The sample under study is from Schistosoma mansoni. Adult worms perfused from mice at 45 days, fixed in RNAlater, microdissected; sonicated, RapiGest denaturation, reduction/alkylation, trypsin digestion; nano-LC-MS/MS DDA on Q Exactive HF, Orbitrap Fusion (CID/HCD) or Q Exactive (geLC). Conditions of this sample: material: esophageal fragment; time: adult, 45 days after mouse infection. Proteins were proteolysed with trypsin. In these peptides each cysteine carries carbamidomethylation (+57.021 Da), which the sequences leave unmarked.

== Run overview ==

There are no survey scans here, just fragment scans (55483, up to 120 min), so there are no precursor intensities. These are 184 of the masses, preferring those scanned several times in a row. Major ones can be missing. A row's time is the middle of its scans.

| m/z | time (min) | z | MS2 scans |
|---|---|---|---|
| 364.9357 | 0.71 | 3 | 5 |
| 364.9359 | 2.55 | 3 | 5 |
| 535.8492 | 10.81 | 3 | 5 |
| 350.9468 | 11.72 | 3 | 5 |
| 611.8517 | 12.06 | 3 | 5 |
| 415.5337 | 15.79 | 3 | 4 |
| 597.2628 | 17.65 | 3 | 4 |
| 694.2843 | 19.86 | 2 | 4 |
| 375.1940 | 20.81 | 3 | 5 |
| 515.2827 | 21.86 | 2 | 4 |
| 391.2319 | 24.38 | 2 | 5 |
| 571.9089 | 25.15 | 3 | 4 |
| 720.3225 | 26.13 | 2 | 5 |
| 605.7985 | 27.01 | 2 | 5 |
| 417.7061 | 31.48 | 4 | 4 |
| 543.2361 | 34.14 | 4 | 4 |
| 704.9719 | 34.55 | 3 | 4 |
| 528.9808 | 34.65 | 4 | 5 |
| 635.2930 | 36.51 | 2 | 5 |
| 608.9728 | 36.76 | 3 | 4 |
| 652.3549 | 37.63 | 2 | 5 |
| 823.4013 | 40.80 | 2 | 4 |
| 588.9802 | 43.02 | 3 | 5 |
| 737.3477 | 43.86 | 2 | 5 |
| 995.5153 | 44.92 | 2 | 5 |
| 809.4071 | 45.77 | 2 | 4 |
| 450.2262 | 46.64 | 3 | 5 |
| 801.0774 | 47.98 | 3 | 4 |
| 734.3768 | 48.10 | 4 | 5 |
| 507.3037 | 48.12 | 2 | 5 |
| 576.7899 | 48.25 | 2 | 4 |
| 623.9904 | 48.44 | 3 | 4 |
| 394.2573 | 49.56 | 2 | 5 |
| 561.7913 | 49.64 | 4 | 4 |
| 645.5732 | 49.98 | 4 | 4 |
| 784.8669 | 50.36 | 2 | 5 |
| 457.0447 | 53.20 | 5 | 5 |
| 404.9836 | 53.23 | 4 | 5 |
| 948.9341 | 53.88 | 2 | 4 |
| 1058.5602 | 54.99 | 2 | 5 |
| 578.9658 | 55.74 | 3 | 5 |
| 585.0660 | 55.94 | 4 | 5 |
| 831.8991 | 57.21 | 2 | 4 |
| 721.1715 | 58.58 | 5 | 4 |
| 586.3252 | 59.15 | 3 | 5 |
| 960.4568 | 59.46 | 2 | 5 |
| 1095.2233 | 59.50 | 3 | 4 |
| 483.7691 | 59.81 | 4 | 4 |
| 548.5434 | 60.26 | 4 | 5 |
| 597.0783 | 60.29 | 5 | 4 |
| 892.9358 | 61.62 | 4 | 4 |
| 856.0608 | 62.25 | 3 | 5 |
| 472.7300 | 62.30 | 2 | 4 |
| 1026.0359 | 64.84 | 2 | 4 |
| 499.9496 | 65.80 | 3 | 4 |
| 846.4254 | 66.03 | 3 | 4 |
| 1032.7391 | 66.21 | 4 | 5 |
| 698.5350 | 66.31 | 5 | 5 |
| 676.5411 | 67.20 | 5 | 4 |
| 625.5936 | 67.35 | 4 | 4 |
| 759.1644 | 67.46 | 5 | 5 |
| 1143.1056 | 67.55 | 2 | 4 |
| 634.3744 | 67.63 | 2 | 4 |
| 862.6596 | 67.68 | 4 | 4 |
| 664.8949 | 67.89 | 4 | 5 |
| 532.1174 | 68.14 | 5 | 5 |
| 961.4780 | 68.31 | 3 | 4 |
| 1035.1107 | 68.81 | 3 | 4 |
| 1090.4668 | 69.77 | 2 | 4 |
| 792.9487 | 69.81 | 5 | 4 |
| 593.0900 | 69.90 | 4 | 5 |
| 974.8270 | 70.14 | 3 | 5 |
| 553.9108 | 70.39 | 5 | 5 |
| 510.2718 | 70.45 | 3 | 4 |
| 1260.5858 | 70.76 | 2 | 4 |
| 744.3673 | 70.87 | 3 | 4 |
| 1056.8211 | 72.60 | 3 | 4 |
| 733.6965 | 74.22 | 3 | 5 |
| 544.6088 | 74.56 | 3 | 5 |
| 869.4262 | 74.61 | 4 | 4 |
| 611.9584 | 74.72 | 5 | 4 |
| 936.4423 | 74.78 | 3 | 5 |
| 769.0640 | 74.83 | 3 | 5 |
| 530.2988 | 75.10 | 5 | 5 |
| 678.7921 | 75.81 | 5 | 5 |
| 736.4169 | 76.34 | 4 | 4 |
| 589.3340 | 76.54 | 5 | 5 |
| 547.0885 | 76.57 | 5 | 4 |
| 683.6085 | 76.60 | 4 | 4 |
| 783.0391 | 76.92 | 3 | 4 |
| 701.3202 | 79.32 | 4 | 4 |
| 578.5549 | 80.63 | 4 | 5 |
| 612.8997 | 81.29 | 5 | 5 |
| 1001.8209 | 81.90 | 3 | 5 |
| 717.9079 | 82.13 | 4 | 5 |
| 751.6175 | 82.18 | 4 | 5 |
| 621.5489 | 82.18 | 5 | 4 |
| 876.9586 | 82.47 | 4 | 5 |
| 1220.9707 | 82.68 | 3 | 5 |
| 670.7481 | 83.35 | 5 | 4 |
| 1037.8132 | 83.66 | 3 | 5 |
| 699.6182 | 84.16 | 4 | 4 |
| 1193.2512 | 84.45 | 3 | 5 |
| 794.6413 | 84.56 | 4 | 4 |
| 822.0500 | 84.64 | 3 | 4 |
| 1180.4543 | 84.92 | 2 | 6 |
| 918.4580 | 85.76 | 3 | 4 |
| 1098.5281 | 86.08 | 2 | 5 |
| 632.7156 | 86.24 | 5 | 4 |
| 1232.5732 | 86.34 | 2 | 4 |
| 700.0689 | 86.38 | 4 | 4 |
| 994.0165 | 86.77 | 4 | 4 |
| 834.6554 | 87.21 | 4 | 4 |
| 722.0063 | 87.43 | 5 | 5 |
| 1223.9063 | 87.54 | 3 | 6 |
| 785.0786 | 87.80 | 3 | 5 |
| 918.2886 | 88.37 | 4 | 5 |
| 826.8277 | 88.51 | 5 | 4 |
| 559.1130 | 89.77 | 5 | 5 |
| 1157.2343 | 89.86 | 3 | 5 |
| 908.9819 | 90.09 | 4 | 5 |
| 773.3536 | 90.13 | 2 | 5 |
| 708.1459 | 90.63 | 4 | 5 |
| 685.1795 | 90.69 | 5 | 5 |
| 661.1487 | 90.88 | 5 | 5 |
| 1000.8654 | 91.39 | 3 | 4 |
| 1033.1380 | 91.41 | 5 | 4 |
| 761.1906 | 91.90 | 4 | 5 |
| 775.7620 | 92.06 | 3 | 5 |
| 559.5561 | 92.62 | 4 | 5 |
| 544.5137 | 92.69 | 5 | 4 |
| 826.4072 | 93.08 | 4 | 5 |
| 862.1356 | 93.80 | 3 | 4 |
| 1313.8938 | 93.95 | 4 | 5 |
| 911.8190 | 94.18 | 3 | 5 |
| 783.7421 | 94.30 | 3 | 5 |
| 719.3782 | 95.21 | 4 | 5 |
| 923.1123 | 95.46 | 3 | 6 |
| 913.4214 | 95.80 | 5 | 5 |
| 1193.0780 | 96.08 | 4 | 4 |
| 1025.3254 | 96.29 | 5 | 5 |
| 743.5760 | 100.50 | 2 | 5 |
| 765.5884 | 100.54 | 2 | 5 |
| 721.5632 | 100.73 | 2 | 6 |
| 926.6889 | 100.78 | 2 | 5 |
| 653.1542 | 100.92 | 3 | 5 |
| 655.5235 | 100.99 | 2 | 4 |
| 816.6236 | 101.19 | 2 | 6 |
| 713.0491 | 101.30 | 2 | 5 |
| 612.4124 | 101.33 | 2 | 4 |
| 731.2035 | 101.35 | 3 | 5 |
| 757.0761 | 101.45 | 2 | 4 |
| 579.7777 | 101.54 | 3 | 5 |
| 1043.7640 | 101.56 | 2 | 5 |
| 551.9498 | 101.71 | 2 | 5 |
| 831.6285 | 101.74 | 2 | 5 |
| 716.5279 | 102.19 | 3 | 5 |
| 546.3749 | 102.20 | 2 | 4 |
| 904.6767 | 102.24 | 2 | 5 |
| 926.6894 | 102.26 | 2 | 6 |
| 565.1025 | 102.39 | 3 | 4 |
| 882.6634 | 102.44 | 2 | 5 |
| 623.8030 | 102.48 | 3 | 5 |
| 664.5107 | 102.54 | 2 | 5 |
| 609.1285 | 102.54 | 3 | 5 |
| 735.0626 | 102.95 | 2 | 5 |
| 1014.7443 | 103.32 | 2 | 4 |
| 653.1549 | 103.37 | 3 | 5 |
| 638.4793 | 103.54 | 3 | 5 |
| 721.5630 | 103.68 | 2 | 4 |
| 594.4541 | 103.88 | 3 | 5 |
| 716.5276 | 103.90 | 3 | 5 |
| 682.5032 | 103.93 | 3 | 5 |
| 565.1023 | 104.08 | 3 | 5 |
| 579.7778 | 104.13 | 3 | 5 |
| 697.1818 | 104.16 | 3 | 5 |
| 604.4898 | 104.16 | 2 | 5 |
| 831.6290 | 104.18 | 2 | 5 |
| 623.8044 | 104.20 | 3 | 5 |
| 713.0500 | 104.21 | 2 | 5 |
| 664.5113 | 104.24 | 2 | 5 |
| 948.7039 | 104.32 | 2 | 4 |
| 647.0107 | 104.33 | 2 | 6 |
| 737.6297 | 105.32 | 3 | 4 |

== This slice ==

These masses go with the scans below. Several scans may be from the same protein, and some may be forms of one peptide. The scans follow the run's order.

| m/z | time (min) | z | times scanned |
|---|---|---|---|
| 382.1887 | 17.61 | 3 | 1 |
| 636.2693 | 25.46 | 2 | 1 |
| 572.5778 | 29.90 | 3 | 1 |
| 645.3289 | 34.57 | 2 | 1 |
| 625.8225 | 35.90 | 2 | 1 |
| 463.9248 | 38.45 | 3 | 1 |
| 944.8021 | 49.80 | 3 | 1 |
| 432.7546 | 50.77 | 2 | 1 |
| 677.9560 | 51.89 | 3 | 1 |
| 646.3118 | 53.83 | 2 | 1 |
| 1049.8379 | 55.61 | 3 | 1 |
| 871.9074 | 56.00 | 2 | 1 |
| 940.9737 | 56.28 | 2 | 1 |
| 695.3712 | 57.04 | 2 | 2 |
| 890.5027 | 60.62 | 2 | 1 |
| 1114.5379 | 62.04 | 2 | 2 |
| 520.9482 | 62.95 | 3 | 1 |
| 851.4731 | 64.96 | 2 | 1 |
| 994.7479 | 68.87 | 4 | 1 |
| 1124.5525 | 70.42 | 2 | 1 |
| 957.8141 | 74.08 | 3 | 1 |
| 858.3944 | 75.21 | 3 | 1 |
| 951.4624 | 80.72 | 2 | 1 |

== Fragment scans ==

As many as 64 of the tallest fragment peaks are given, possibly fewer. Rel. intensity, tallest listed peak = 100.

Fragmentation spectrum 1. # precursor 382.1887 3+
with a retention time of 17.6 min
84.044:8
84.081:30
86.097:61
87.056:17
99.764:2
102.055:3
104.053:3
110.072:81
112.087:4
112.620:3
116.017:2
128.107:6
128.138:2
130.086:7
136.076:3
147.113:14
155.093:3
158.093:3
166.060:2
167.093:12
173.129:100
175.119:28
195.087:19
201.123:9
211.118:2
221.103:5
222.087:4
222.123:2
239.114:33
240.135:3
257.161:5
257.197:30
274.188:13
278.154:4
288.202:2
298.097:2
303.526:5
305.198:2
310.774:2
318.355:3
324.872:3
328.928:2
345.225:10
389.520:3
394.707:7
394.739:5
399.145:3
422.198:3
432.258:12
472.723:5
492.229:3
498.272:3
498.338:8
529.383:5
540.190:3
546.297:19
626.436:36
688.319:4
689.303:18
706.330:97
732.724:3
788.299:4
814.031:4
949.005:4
Peak assignments:
86.097  immonium L/I
87.056  immonium N
110.072  immonium H
112.087  immonium R-NH3
158.093  y1-NH3
173.129  a2
175.119  y1
201.123  b2
211.118  internal TH-CO
221.103  internal TH-H2O
239.114  internal TH
257.161  y2-NH3
274.188  y2
298.097  internal HC
345.225  y3
399.145  internal THC
422.198  y7++
432.258  y4
472.723  y8++
546.297  y5
688.319  y6-H2O
689.303  y6-NH3
706.330  y6
Best match: SLTHCNSAVR
Estimated confidence: 0.99
Not ruled out: n/a

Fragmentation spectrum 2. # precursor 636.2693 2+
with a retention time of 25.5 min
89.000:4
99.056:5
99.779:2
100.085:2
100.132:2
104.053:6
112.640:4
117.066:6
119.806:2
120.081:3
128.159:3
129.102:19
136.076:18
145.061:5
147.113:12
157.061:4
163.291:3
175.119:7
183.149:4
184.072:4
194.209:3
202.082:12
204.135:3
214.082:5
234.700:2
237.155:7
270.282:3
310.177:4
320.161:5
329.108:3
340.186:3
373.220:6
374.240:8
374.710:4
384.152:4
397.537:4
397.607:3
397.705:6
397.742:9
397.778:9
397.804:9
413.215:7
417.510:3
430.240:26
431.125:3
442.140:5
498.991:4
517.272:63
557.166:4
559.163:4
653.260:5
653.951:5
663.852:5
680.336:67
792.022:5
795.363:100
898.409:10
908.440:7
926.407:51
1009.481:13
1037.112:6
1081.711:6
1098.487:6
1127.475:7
Peak assignments:
104.053  immonium M
117.066  a2
136.076  immonium Y
145.061  b2
175.119  y1
184.072  internal SN-H2O
202.082  internal SN
214.082  b3-H2O
329.108  b4-NH3
373.220  y3
413.215  y4-NH3
430.240  y4
517.272  y5
680.336  y6
795.363  y7
926.407  y8
1127.475  y10
Best match: GSSNMDYSGPTR
Estimated confidence: 0.99
Not ruled out: n/a

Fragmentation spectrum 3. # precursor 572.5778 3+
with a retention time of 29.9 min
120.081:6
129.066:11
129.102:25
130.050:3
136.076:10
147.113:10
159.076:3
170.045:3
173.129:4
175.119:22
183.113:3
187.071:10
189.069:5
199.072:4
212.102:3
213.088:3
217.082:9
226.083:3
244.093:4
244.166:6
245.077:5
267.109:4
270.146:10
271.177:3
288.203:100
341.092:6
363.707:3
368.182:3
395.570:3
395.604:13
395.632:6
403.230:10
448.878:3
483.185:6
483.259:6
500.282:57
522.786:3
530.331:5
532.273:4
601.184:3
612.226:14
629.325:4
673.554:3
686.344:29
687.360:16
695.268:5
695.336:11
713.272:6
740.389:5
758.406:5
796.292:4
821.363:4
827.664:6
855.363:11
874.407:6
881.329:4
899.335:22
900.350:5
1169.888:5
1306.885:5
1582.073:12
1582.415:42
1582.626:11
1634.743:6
Peak assignments:
159.076  internal EG-CO
175.119  y1
187.071  internal EG
189.069  internal GM
199.072  b2-H2O
213.088  internal PD
217.082  b2
267.109  internal EH
271.177  y2-NH3
288.203  y2
403.230  y3
483.185  b4
483.259  y4-NH3
500.282  y4
612.226  b5
629.325  y5
686.344  y6
695.268  b6-H2O
713.272  b6
874.407  y8
881.329  b8-H2O
899.335  b8
Best match: SEEHETEGMGEPDLR
Estimated confidence: 0.99
Not ruled out: n/a

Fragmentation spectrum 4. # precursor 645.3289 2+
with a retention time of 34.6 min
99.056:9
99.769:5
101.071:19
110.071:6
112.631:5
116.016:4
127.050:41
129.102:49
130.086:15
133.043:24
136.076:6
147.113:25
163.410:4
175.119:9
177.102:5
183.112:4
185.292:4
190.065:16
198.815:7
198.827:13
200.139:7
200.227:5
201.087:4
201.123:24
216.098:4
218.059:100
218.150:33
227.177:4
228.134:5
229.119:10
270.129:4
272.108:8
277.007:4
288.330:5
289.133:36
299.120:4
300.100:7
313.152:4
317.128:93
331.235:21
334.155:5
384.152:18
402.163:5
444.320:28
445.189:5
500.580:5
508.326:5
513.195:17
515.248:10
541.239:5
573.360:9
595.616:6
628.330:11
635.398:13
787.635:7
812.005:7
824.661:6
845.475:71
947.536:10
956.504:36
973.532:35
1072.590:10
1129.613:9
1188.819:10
Peak assignments:
101.071  immonium Q
129.102  y1-H2O
130.086  y1-NH3
133.043  a1
147.113  y1
190.065  a2
200.139  y2-H2O
201.087  internal AE
201.123  y2-NH3
216.098  internal QS
218.059  b2
218.150  y2
227.177  internal LL
228.134  internal VQ
289.133  a3
299.120  b3-H2O
317.128  b3
331.235  y3
402.163  internal SNAE
444.320  y4
445.189  b4
573.360  y5
845.475  y8
956.504  y9-NH3
973.532  y9
1072.590  y10
1129.613  y11
Best match: CGVQSNAELLAK
Estimated confidence: 0.99
Not ruled out: n/a

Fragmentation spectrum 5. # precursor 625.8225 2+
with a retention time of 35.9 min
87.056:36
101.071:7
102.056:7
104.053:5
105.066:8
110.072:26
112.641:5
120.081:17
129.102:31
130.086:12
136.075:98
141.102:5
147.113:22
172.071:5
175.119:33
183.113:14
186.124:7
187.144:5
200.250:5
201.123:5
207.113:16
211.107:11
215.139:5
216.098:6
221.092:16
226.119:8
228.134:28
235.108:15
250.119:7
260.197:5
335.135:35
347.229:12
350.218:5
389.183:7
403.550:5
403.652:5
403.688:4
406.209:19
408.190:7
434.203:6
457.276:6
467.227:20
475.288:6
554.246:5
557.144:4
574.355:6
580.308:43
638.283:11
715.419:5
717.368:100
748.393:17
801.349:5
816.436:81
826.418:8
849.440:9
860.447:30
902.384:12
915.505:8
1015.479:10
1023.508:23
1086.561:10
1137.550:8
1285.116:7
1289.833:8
Peak assignments:
87.056  immonium N
101.071  immonium Q
129.102  y1-H2O
130.086  y1-NH3
136.075  immonium Y
147.113  y1
211.107  b2-NH3
228.134  b2
260.197  y2
335.135  internal NYG
347.229  y3
457.276  y4-H2O
475.288  y4
574.355  y5
860.447  y8
1023.508  y9
1137.550  y10
Best match: INYGNDVQSLK
Estimated confidence: 0.99
Not ruled out: n/a
Probably co-isolated: YALTYTECTK (2+), giving b2 235.108, y3 408.190, y5 638.283, y6 801.349, y8 1015.479

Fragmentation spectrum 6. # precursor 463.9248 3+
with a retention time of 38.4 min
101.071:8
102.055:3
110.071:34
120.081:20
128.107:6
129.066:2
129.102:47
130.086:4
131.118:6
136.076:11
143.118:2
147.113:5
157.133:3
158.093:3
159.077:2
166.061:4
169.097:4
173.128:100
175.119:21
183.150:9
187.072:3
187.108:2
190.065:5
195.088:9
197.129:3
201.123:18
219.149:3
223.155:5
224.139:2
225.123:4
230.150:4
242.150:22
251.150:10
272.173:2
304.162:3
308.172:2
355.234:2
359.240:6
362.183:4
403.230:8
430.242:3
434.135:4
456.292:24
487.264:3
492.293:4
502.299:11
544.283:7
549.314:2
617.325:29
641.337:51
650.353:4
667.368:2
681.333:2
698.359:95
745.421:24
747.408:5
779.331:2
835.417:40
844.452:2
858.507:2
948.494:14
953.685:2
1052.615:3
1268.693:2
Peak assignments:
101.071  immonium Q
110.071  immonium H
158.093  y1-NH3
159.077  internal TG
173.128  a2
175.119  y1
195.088  internal HG
201.123  b2
223.155  internal IH-CO
242.150  internal LQ
251.150  internal IH
308.172  internal IHG
355.234  internal LLQ
430.242  y4
487.264  y5
492.293  internal LQIH
544.283  y6
641.337  y7
681.333  y8-NH3
698.359  y8
835.417  y9
948.494  y10
Best match: SLLQIHGPGGPTGR
Estimated confidence: 0.99
Not ruled out: n/a

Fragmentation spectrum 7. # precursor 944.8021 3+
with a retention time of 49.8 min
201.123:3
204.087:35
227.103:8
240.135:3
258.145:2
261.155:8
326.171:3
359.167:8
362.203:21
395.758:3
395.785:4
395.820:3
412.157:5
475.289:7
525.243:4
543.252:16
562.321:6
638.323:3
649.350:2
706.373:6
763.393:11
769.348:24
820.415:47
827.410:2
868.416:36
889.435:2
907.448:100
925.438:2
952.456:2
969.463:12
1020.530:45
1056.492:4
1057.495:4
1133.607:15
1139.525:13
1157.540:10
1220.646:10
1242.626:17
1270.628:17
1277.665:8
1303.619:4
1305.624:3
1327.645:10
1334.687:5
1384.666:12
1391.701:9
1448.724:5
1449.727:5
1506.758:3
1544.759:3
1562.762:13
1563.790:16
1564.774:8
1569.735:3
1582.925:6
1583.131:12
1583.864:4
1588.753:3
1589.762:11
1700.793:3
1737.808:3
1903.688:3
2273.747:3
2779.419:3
Peak assignments:
201.123  internal VT
227.103  internal PE
240.135  internal GSL-H2O
258.145  internal GSL
261.155  y3
326.171  internal PEV
359.167  b3
362.203  y4
475.289  y5
525.243  b5-H2O
543.252  b5
562.321  y6
649.350  y7
706.373  y8
763.393  y9
769.348  b7
820.415  y10
868.416  b8
889.435  y11-H2O
907.448  y11
969.463  b9
1020.530  y12
1056.492  b10
1057.495  b10 isotope
1133.607  y13
1139.525  b11-H2O
1157.540  b11
1220.646  y14
1242.626  a12
1270.628  b12
1277.665  y15
1327.645  b13
1334.687  y16
1384.666  b14
1391.701  y17
1448.724  y18
1449.727  y18 isotope
1544.759  y20-H2O
1562.762  y20
Best match: SRDPSPEVTSTLGGGGGGSLLSGGGSSLTGGK
Estimated confidence: 0.99
Not ruled out: n/a

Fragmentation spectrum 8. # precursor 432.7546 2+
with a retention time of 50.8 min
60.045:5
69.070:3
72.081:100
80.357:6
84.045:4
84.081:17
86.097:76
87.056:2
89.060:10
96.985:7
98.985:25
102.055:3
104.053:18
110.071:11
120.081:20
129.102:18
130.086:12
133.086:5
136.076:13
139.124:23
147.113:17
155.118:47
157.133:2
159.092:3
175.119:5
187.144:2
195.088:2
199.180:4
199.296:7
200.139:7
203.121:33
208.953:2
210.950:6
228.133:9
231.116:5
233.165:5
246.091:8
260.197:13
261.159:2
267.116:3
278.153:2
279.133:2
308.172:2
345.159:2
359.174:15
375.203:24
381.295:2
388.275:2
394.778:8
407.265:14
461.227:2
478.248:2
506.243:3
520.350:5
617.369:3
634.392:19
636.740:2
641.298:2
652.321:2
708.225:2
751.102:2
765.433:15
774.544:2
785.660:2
Peak assignments:
72.081  immonium V
84.081  immonium K-NH3
86.097  immonium L/I
87.056  immonium N
104.053  immonium M
120.081  immonium F
129.102  y1-H2O
130.086  y1-NH3
147.113  y1
200.139  internal NL-CO
203.121  a2
228.133  internal NL
231.116  b2
233.165  internal LF-CO
246.091  internal MN
260.197  y2
261.159  internal LF
345.159  b3
359.174  internal MNL
375.203  internal NLF
407.265  y3
506.243  internal MNLF
520.350  y4
617.369  y5-NH3
634.392  y5
765.433  y6
Best match: VMNLFIK
Estimated confidence: 0.99
Not ruled out: n/a

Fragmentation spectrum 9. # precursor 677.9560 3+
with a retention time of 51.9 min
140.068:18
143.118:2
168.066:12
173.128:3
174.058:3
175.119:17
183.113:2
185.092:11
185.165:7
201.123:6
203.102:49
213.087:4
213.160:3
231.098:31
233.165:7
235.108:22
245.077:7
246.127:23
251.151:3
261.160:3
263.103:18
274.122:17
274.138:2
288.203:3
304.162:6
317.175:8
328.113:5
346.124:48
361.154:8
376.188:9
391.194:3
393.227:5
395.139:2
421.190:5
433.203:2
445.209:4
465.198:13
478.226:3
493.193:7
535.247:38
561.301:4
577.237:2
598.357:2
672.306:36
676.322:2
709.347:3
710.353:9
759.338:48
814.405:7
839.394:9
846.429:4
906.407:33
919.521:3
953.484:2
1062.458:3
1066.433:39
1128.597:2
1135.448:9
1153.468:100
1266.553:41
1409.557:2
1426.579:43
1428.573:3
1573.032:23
Peak assignments:
173.128  internal LS-CO
175.119  y1
183.113  internal LS-H2O
201.123  internal LS
203.102  a2
213.087  b2-H2O
231.098  b2
233.165  internal FI-CO
235.108  internal FS
245.077  internal ED
246.127  internal IC-CO
261.160  internal FI
263.103  internal DF
274.122  internal IC
304.162  y2
328.113  b3-H2O
346.124  b3
361.154  internal CLS
376.188  internal DFI
391.194  y3
395.139  internal SCF
421.190  internal FIC
465.198  a4
478.226  y4
493.193  b4
535.247  y5
577.237  y10++
672.306  y6
759.338  y7
906.407  y8
1066.433  y9
1135.448  y10-H2O
1153.468  y10
1266.553  y11
1409.557  y12-NH3
1426.579  y12
Best match: TEDFICLSCFSHGSSER
Estimated confidence: 0.99
Not ruled out: n/a

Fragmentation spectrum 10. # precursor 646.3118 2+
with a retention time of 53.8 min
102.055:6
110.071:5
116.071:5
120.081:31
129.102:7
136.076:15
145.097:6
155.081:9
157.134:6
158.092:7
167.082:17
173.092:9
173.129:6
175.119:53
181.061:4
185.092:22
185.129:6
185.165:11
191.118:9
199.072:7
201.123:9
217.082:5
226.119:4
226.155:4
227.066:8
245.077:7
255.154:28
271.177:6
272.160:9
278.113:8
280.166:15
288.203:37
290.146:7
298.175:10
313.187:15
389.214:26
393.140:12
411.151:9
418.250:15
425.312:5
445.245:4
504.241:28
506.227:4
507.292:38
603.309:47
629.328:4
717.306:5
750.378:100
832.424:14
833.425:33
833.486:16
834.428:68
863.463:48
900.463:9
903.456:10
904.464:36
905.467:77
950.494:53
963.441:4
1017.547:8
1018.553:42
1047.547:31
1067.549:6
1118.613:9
Peak assignments:
102.055  a1
120.081  immonium F
158.092  y1-NH3
175.119  y1
217.082  a2
227.066  b2-H2O
245.077  b2
280.166  internal PSL-H2O
290.146  y2
298.175  internal PSL
389.214  y3
411.151  b4-H2O
445.245  internal PSLF
504.241  y4
603.309  y5
750.378  y6
863.463  y7
950.494  y8
1047.547  y9
Best match: EDPSLFVDVDR
Estimated confidence: 0.99
Not ruled out: n/a

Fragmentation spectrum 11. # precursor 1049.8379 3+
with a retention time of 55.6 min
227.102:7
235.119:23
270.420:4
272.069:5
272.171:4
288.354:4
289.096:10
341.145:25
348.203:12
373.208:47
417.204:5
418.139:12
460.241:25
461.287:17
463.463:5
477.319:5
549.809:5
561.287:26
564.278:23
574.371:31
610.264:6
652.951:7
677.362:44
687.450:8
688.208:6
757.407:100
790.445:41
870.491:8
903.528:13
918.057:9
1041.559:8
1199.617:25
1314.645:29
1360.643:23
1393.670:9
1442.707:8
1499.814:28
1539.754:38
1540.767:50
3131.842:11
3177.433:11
Peak assignments:
227.102  internal PE
235.119  internal PH
289.096  internal QC
341.145  internal PGAD
348.203  internal PHL
373.208  y3
418.139  internal CQE
460.241  y4
461.287  internal PHLL
477.319  internal HLLI
561.287  y5
564.278  b5
574.371  internal PHLLI
677.362  b6
687.450  internal PHLLIL
757.407  y7
790.445  b7
870.491  y8
903.528  b8
1041.559  y10
1199.617  y12
1314.645  y13
1442.707  y15
1539.754  y16
1540.767  y16 isotope
Best match: TDPHLLILQCQECPGADGTGNLPVTSPEK
Estimated confidence: 0.99
Not ruled out: n/a

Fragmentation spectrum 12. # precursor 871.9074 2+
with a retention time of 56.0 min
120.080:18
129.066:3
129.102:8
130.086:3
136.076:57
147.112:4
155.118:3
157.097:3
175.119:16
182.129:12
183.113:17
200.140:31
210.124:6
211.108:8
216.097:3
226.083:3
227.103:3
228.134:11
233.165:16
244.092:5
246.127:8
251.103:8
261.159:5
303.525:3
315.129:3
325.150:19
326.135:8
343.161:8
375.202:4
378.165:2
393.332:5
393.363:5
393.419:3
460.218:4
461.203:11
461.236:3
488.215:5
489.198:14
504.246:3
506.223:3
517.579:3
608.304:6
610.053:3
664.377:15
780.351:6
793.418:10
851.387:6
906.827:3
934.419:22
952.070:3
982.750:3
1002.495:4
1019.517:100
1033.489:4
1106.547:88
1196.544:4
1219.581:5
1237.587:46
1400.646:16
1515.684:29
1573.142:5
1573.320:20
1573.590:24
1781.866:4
Peak assignments:
120.080  immonium F
136.076  immonium Y
175.119  y1
200.140  a2
210.124  b2-H2O
211.108  b2-NH3
227.103  internal PE
228.134  b2
233.165  internal FL-CO
261.159  internal FL
325.150  b3-H2O
326.135  b3-NH3
343.161  b3
378.165  internal VDY
488.215  b4-H2O
489.198  b4-NH3
506.223  b4
664.377  y5
793.418  y6
1002.495  y8-NH3
1019.517  y8
1106.547  y9
1219.581  y10-H2O
1237.587  y10
1400.646  y11
1515.684  y12
Best match: QVDYMSPEETQFLR
Estimated confidence: 0.99
Not ruled out: n/a

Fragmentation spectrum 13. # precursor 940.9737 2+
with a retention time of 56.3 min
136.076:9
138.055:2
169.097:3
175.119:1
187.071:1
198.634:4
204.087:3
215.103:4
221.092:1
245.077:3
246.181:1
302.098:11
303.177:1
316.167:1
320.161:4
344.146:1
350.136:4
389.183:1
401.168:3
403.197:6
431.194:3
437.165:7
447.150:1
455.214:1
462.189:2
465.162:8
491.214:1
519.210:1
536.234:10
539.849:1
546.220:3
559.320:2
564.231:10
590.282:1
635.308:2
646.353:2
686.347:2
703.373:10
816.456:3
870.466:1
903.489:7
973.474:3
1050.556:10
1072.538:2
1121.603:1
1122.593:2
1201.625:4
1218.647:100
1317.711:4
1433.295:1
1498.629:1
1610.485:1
Peak assignments:
136.076  immonium Y
169.097  internal PA
187.071  internal EG
215.103  b2
221.092  internal GY
245.077  internal DE
246.181  y2
302.098  internal DEG
316.167  internal PAF
320.161  internal GYV
344.146  b3
350.136  internal EGY
401.168  b4
403.197  internal PAFS
465.162  internal DEGY
536.234  a5
546.220  b5-H2O
559.320  y5
564.231  b5
646.353  y6
686.347  y7-NH3
703.373  y7
816.456  y8
903.489  y9
1050.556  y10
1121.603  y11
1201.625  y12-NH3
1218.647  y12
1317.711  y13
Best match: VDEGYVPAFSLGSGQQVK
Estimated confidence: 0.99
Not ruled out: n/a

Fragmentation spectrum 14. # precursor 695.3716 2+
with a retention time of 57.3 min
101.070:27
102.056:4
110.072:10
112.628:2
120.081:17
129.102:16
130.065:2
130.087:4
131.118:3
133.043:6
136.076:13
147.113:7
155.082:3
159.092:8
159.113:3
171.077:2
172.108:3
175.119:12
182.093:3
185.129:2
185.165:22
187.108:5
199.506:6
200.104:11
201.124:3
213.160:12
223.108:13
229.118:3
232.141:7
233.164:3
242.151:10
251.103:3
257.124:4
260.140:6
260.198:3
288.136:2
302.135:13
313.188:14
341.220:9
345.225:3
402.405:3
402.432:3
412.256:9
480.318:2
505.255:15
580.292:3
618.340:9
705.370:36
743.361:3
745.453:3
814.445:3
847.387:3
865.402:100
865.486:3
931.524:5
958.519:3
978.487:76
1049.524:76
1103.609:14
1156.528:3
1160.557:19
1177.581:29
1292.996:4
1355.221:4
Peak assignments:
101.070  immonium Q
133.043  immonium C(cam)
172.108  internal QA-CO
175.119  y1
185.129  internal AL
185.165  a2
200.104  internal QA
201.124  internal SL
213.160  b2
232.141  y2
242.151  internal LQ
313.188  internal LQA
341.220  b3
345.225  y3
412.256  b4
505.255  y4
580.292  y10-H2O++
618.340  y5
705.370  y6
847.387  y7-H2O
865.402  y7
978.487  y8
1049.524  y9
1160.557  y10-NH3
1177.581  y10
Best match: VLQALCSLCLGR
Estimated confidence: 0.99
Not ruled out: n/a

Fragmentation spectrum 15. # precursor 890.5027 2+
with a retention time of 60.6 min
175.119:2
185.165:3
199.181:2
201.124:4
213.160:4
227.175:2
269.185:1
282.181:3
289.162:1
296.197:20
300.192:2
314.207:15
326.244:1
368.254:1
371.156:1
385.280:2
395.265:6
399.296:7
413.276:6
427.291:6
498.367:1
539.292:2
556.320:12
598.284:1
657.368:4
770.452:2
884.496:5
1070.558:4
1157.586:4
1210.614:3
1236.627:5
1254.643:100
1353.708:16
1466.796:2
Peak assignments:
175.119  y1
185.165  internal IV-CO
199.181  internal LI-CO
201.124  b2
213.160  internal IV
227.175  internal LI
289.162  y2
296.197  b3-H2O
314.207  b3
326.244  internal LIV
371.156  internal PSGE
399.296  a4
413.276  internal SLIV
427.291  b4
539.292  y5-NH3
556.320  y5
598.284  internal PSGENL
657.368  y6
770.452  y7
884.496  y8
1070.558  y10
1157.586  y11
1236.627  y12-H2O
1254.643  y12
1353.708  y13
1466.796  y14
Best match: LSLIVPSGENLTPGINR
Estimated confidence: 0.99
Not ruled out: n/a

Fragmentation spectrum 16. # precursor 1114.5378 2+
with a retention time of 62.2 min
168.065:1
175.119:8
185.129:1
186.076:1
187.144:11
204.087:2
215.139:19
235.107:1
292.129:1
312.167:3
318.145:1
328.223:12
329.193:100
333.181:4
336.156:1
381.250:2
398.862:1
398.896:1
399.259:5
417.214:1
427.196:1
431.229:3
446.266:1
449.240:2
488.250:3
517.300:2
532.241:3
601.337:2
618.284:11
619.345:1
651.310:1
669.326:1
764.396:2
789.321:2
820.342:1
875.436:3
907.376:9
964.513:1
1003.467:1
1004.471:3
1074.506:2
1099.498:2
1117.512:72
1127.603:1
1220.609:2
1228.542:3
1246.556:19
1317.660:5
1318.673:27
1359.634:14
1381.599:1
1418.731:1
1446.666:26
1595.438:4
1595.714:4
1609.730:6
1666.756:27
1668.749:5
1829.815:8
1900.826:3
Peak assignments:
175.119  y1
185.129  internal IA
187.144  a2
215.139  b2
235.107  internal AY
292.129  internal AYG
312.167  y3-NH3
328.223  b3
329.193  y3
381.250  b4-H2O
399.259  b4
427.196  y4-NH3
601.337  b6-H2O
618.284  y6
619.345  b6
764.396  b7-H2O
820.342  y8
907.376  y9
964.513  b9-H2O
1099.498  y11-H2O
1117.512  y11
1228.542  y12-H2O
1246.556  y12
1359.634  y13
1446.666  y14
1609.730  y15
1666.756  y16
1829.815  y17
Best match: TLIAYGYSLEPISSDSSDPGR
Estimated confidence: 0.99
Not ruled out: n/a

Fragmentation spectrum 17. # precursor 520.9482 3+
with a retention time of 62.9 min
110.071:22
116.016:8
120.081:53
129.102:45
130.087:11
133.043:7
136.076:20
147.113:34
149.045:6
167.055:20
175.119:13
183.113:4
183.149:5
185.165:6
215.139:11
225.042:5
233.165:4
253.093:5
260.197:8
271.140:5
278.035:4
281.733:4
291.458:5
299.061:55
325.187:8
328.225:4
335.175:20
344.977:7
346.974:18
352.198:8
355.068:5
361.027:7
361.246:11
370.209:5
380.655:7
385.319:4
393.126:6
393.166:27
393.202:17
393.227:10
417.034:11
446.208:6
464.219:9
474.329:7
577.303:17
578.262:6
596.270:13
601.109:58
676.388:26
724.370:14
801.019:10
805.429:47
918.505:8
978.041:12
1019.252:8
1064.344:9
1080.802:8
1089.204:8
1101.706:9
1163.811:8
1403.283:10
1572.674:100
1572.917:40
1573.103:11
Peak assignments:
129.102  y1-H2O
130.087  y1-NH3
133.043  immonium C(cam)
147.113  y1
260.197  y2
271.140  b3
352.198  b4-H2O
361.246  y3
370.209  b4
474.329  y4
676.388  y6
805.429  y7
Best match: QAAVCLLESDLTLK
Estimated confidence: 0.99
Not ruled out: n/a
Probably co-isolated: TLHDELEFIEGMK (3+), giving b2 215.139, y3 335.175, y4 464.219, y5 577.303, b5 596.270, y6 724.370

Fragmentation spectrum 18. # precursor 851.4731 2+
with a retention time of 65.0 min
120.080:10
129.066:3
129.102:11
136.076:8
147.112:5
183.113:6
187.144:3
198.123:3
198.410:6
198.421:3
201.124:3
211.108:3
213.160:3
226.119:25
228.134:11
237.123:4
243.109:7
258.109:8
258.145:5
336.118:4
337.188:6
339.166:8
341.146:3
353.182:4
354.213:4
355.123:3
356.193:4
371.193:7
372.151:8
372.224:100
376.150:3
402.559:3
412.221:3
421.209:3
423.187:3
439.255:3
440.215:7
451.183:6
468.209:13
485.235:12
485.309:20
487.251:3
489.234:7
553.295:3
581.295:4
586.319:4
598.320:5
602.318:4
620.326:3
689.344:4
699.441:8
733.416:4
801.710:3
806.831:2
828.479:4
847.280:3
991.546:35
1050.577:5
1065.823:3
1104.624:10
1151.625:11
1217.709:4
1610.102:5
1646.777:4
Peak assignments:
129.102  y1-H2O
136.076  immonium Y
147.112  y1
198.123  internal PQ-CO
211.108  b2-NH3
226.119  internal PQ
228.134  b2
243.109  internal NQ
258.109  internal QE
258.145  y2-NH3
339.166  b3-NH3
353.182  internal QEL-H2O
354.213  y3-H2O
356.193  b3
371.193  internal QEL
372.151  internal NQE
372.224  y3
468.209  b4-NH3
485.235  b4
485.309  y4
581.295  b5-NH3
598.320  b5
699.441  y6
828.479  y7
991.546  y8
1104.624  y9
1217.709  y10
Best match: LNQELIYETLLPQK
Estimated confidence: 0.99
Not ruled out: n/a

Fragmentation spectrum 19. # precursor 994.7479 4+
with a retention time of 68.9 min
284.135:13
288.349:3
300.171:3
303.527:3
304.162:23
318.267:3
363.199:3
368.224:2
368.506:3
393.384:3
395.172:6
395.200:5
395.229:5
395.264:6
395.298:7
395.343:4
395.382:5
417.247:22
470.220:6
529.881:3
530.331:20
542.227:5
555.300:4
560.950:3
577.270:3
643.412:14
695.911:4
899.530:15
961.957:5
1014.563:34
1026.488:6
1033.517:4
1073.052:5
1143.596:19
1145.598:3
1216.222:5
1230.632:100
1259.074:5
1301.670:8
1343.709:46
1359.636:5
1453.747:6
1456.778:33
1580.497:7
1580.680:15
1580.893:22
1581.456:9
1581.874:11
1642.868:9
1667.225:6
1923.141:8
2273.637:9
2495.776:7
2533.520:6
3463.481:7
Peak assignments:
300.171  internal WL
304.162  y2
417.247  y3
470.220  internal PWW
530.331  y4
643.412  y5
899.530  y7
961.957  b18++
1014.563  y8
1026.488  b27+++
1143.596  y9
1230.632  y10
1343.709  y11
1456.778  y12
1642.868  y13
Best match: VATTTTAIQHHSSEIDTEQPWWLLSEDQQLLIER
Estimated confidence: 0.90
Not ruled out: n/a

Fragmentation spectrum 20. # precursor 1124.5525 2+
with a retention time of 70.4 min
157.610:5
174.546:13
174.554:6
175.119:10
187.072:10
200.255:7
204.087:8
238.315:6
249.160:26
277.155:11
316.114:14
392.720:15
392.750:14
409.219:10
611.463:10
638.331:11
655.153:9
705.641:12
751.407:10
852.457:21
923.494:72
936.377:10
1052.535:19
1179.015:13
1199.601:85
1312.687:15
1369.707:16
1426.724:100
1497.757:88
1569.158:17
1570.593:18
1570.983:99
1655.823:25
Peak assignments:
175.119  y1
187.072  internal GE
249.160  a2
277.155  b2
316.114  internal GEE
409.219  y3
638.331  y5
751.407  y6
852.457  y7
923.494  y8
1052.535  y9
1199.601  y10
1312.687  y11
1369.707  y12
1426.724  y13
1497.757  y14
1655.823  y16
Best match: YLGEEGTAGGLFEATLQTAYR isolated at M+1
Estimated confidence: 0.99
Not ruled out: n/a

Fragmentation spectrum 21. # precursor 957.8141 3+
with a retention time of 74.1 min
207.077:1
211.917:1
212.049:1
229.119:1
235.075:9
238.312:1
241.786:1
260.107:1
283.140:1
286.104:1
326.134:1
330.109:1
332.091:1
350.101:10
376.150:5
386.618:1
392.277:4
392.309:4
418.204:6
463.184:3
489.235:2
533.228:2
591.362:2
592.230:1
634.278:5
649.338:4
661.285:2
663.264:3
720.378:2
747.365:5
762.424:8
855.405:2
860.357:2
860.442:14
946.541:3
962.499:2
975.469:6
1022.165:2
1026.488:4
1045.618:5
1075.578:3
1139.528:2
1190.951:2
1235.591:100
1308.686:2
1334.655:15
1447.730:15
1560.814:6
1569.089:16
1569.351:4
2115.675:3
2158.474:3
Peak assignments:
207.077  a2
229.119  internal DL
235.075  b2
286.104  b3-CH4SO
332.091  b3-H2O
350.101  b3
376.150  internal PYD
418.204  y3
463.184  b4
489.235  internal PYDI
533.228  y4
592.230  b5
634.278  y5
663.264  b6
747.365  y6
860.442  y7
975.469  y8
1235.591  y10
1334.655  y11
1447.730  y12
1560.814  y13
Best match: M[+15.9949]SDLEAIGGGVHQLLVPYDILTDNER
Estimated confidence: 0.99
Not ruled out: n/a

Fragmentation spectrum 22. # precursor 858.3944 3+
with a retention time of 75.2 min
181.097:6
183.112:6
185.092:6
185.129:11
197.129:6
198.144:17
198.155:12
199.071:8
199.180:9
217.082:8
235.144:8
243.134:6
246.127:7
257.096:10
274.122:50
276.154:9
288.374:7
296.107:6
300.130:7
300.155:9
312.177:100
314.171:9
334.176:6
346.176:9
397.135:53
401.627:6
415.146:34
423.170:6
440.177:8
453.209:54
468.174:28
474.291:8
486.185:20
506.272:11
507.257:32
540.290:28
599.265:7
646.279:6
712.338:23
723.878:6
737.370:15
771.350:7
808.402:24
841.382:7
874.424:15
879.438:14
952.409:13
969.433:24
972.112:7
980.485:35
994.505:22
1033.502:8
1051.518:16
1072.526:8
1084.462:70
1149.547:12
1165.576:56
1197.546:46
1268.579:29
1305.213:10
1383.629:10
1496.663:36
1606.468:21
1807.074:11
Peak assignments:
199.071  b2-H2O
217.082  b2
300.130  internal NNA
300.155  internal ALD
312.177  y2
314.171  internal AIE
415.146  b4-H2O
486.185  b5-H2O
540.290  y4
599.265  b6-H2O
712.338  y6
841.382  y7
952.409  y8-NH3
969.433  y8
1084.462  y9
1197.546  y10
1268.579  y11
1496.663  y13
Best match: ESDTAIEAFLNNALDQEGDLDHR
Estimated confidence: 0.90
Not ruled out: n/a

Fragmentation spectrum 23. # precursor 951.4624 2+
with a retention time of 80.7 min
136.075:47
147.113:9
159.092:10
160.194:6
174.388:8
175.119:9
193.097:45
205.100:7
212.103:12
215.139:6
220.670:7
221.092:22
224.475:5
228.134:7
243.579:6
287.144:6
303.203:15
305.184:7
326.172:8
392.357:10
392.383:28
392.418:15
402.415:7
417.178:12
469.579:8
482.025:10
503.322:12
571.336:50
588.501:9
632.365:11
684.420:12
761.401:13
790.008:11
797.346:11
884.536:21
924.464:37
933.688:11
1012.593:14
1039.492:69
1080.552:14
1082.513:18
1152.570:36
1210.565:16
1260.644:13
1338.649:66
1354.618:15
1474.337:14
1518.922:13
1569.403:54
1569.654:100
Peak assignments:
136.075  immonium Y
147.113  y1
159.092  immonium W
193.097  a2
215.139  internal IT
221.092  b2
303.203  y3
417.178  internal TEW
503.322  y5
632.365  y6
761.401  y7
924.464  y8
1039.492  y9
1152.570  y10
1338.649  y11
Best match: GYITEWLDYEESLGVK
Estimated confidence: 0.99
Not ruled out: n/a

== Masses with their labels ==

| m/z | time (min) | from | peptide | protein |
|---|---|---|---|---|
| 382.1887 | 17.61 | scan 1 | SLTHCNSAVR | Ryanodine receptor related (A0A3Q0KS03) |
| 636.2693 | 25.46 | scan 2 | GSSNMDYSGPTR | Ryanodine receptor related (A0A3Q0KS03) |
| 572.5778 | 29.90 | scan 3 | SEEHETEGMGEPDLR | Ryanodine receptor related (A0A3Q0KS03) |
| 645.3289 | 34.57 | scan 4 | CGVQSNAELLAK | Ryanodine receptor related (A0A3Q0KS03) |
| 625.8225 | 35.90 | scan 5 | INYGNDVQSLK | Ryanodine receptor related (A0A3Q0KS03) |
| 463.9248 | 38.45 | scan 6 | SLLQIHGPGGPTGR | Ryanodine receptor related (A0A3Q0KS03) |
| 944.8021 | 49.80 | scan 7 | SRDPSPEVTSTLGGGGGGSLLSGGGSSLTGGK | Ryanodine receptor related (A0A3Q0KS03) |
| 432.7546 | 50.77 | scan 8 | VMNLFIK | Ryanodine receptor related (A0A3Q0KS03) |
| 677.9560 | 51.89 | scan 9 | TEDFICLSCFSHGSSER | Ryanodine receptor related (A0A3Q0KS03) |
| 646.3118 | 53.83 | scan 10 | EDPSLFVDVDR | Ryanodine receptor related (A0A3Q0KS03) |
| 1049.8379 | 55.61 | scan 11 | TDPHLLILQCQECPGADGTGNLPVTSPEK | Ryanodine receptor related (A0A3Q0KS03) |
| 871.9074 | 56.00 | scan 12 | QVDYMSPEETQFLR | Ryanodine receptor related (A0A3Q0KS03) |
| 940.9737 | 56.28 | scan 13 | VDEGYVPAFSLGSGQQVK | Ryanodine receptor related (A0A3Q0KS03) |
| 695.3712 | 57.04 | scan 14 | VLQALCSLCLGR | Ryanodine receptor related (A0A3Q0KS03) |
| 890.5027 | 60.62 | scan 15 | LSLIVPSGENLTPGINR | Ryanodine receptor related (A0A3Q0KS03) |
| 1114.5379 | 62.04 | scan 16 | TLIAYGYSLEPISSDSSDPGR | Ryanodine receptor related (A0A3Q0KS03) |
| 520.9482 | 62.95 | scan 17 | QAAVCLLESDLTLK | Ryanodine receptor related (A0A3Q0KS03) |
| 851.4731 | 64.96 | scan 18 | LNQELIYETLLPQK | Ryanodine receptor related (A0A3Q0KS03) |
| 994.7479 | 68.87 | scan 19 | VATTTTAIQHHSSEIDTEQPWWLLSEDQQLLIER | Ryanodine receptor related (A0A3Q0KS03) |
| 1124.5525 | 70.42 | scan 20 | YLGEEGTAGGLFEATLQTAYR isolated at M+1 | Ryanodine receptor related (A0A3Q0KS03) |
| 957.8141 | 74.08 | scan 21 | M[+15.9949]SDLEAIGGGVHQLLVPYDILTDNER | Ryanodine receptor related (A0A3Q0KS03) |
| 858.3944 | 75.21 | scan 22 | ESDTAIEAFLNNALDQEGDLDHR | Ryanodine receptor related (A0A3Q0KS03) |
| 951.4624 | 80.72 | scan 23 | GYITEWLDYEESLGVK | Ryanodine receptor related (A0A3Q0KS03) |

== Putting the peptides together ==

- Scans 1, 2, 3, 4, 5, 6, 7, 8, 9, 10, 11, 12, 13, 14, 15, 16, 17, 18, 19, 20, 21, 22 and 23: 23 peptides of Ryanodine receptor related (A0A3Q0KS03). These scans cover residues 15-31, 365-379, 649-660, 667-680, 1105-1137, 1248-1276, 1305-1315, 1338-1351, 1432-1463, 1662-1675, 1994-2022, 2214-2227, 2678-2689, 3022-3042, 3420-3445, 4051-4067, 4146-4168, 4258-4280, 5039-5048 and 5063-5096 of its 5669 residues.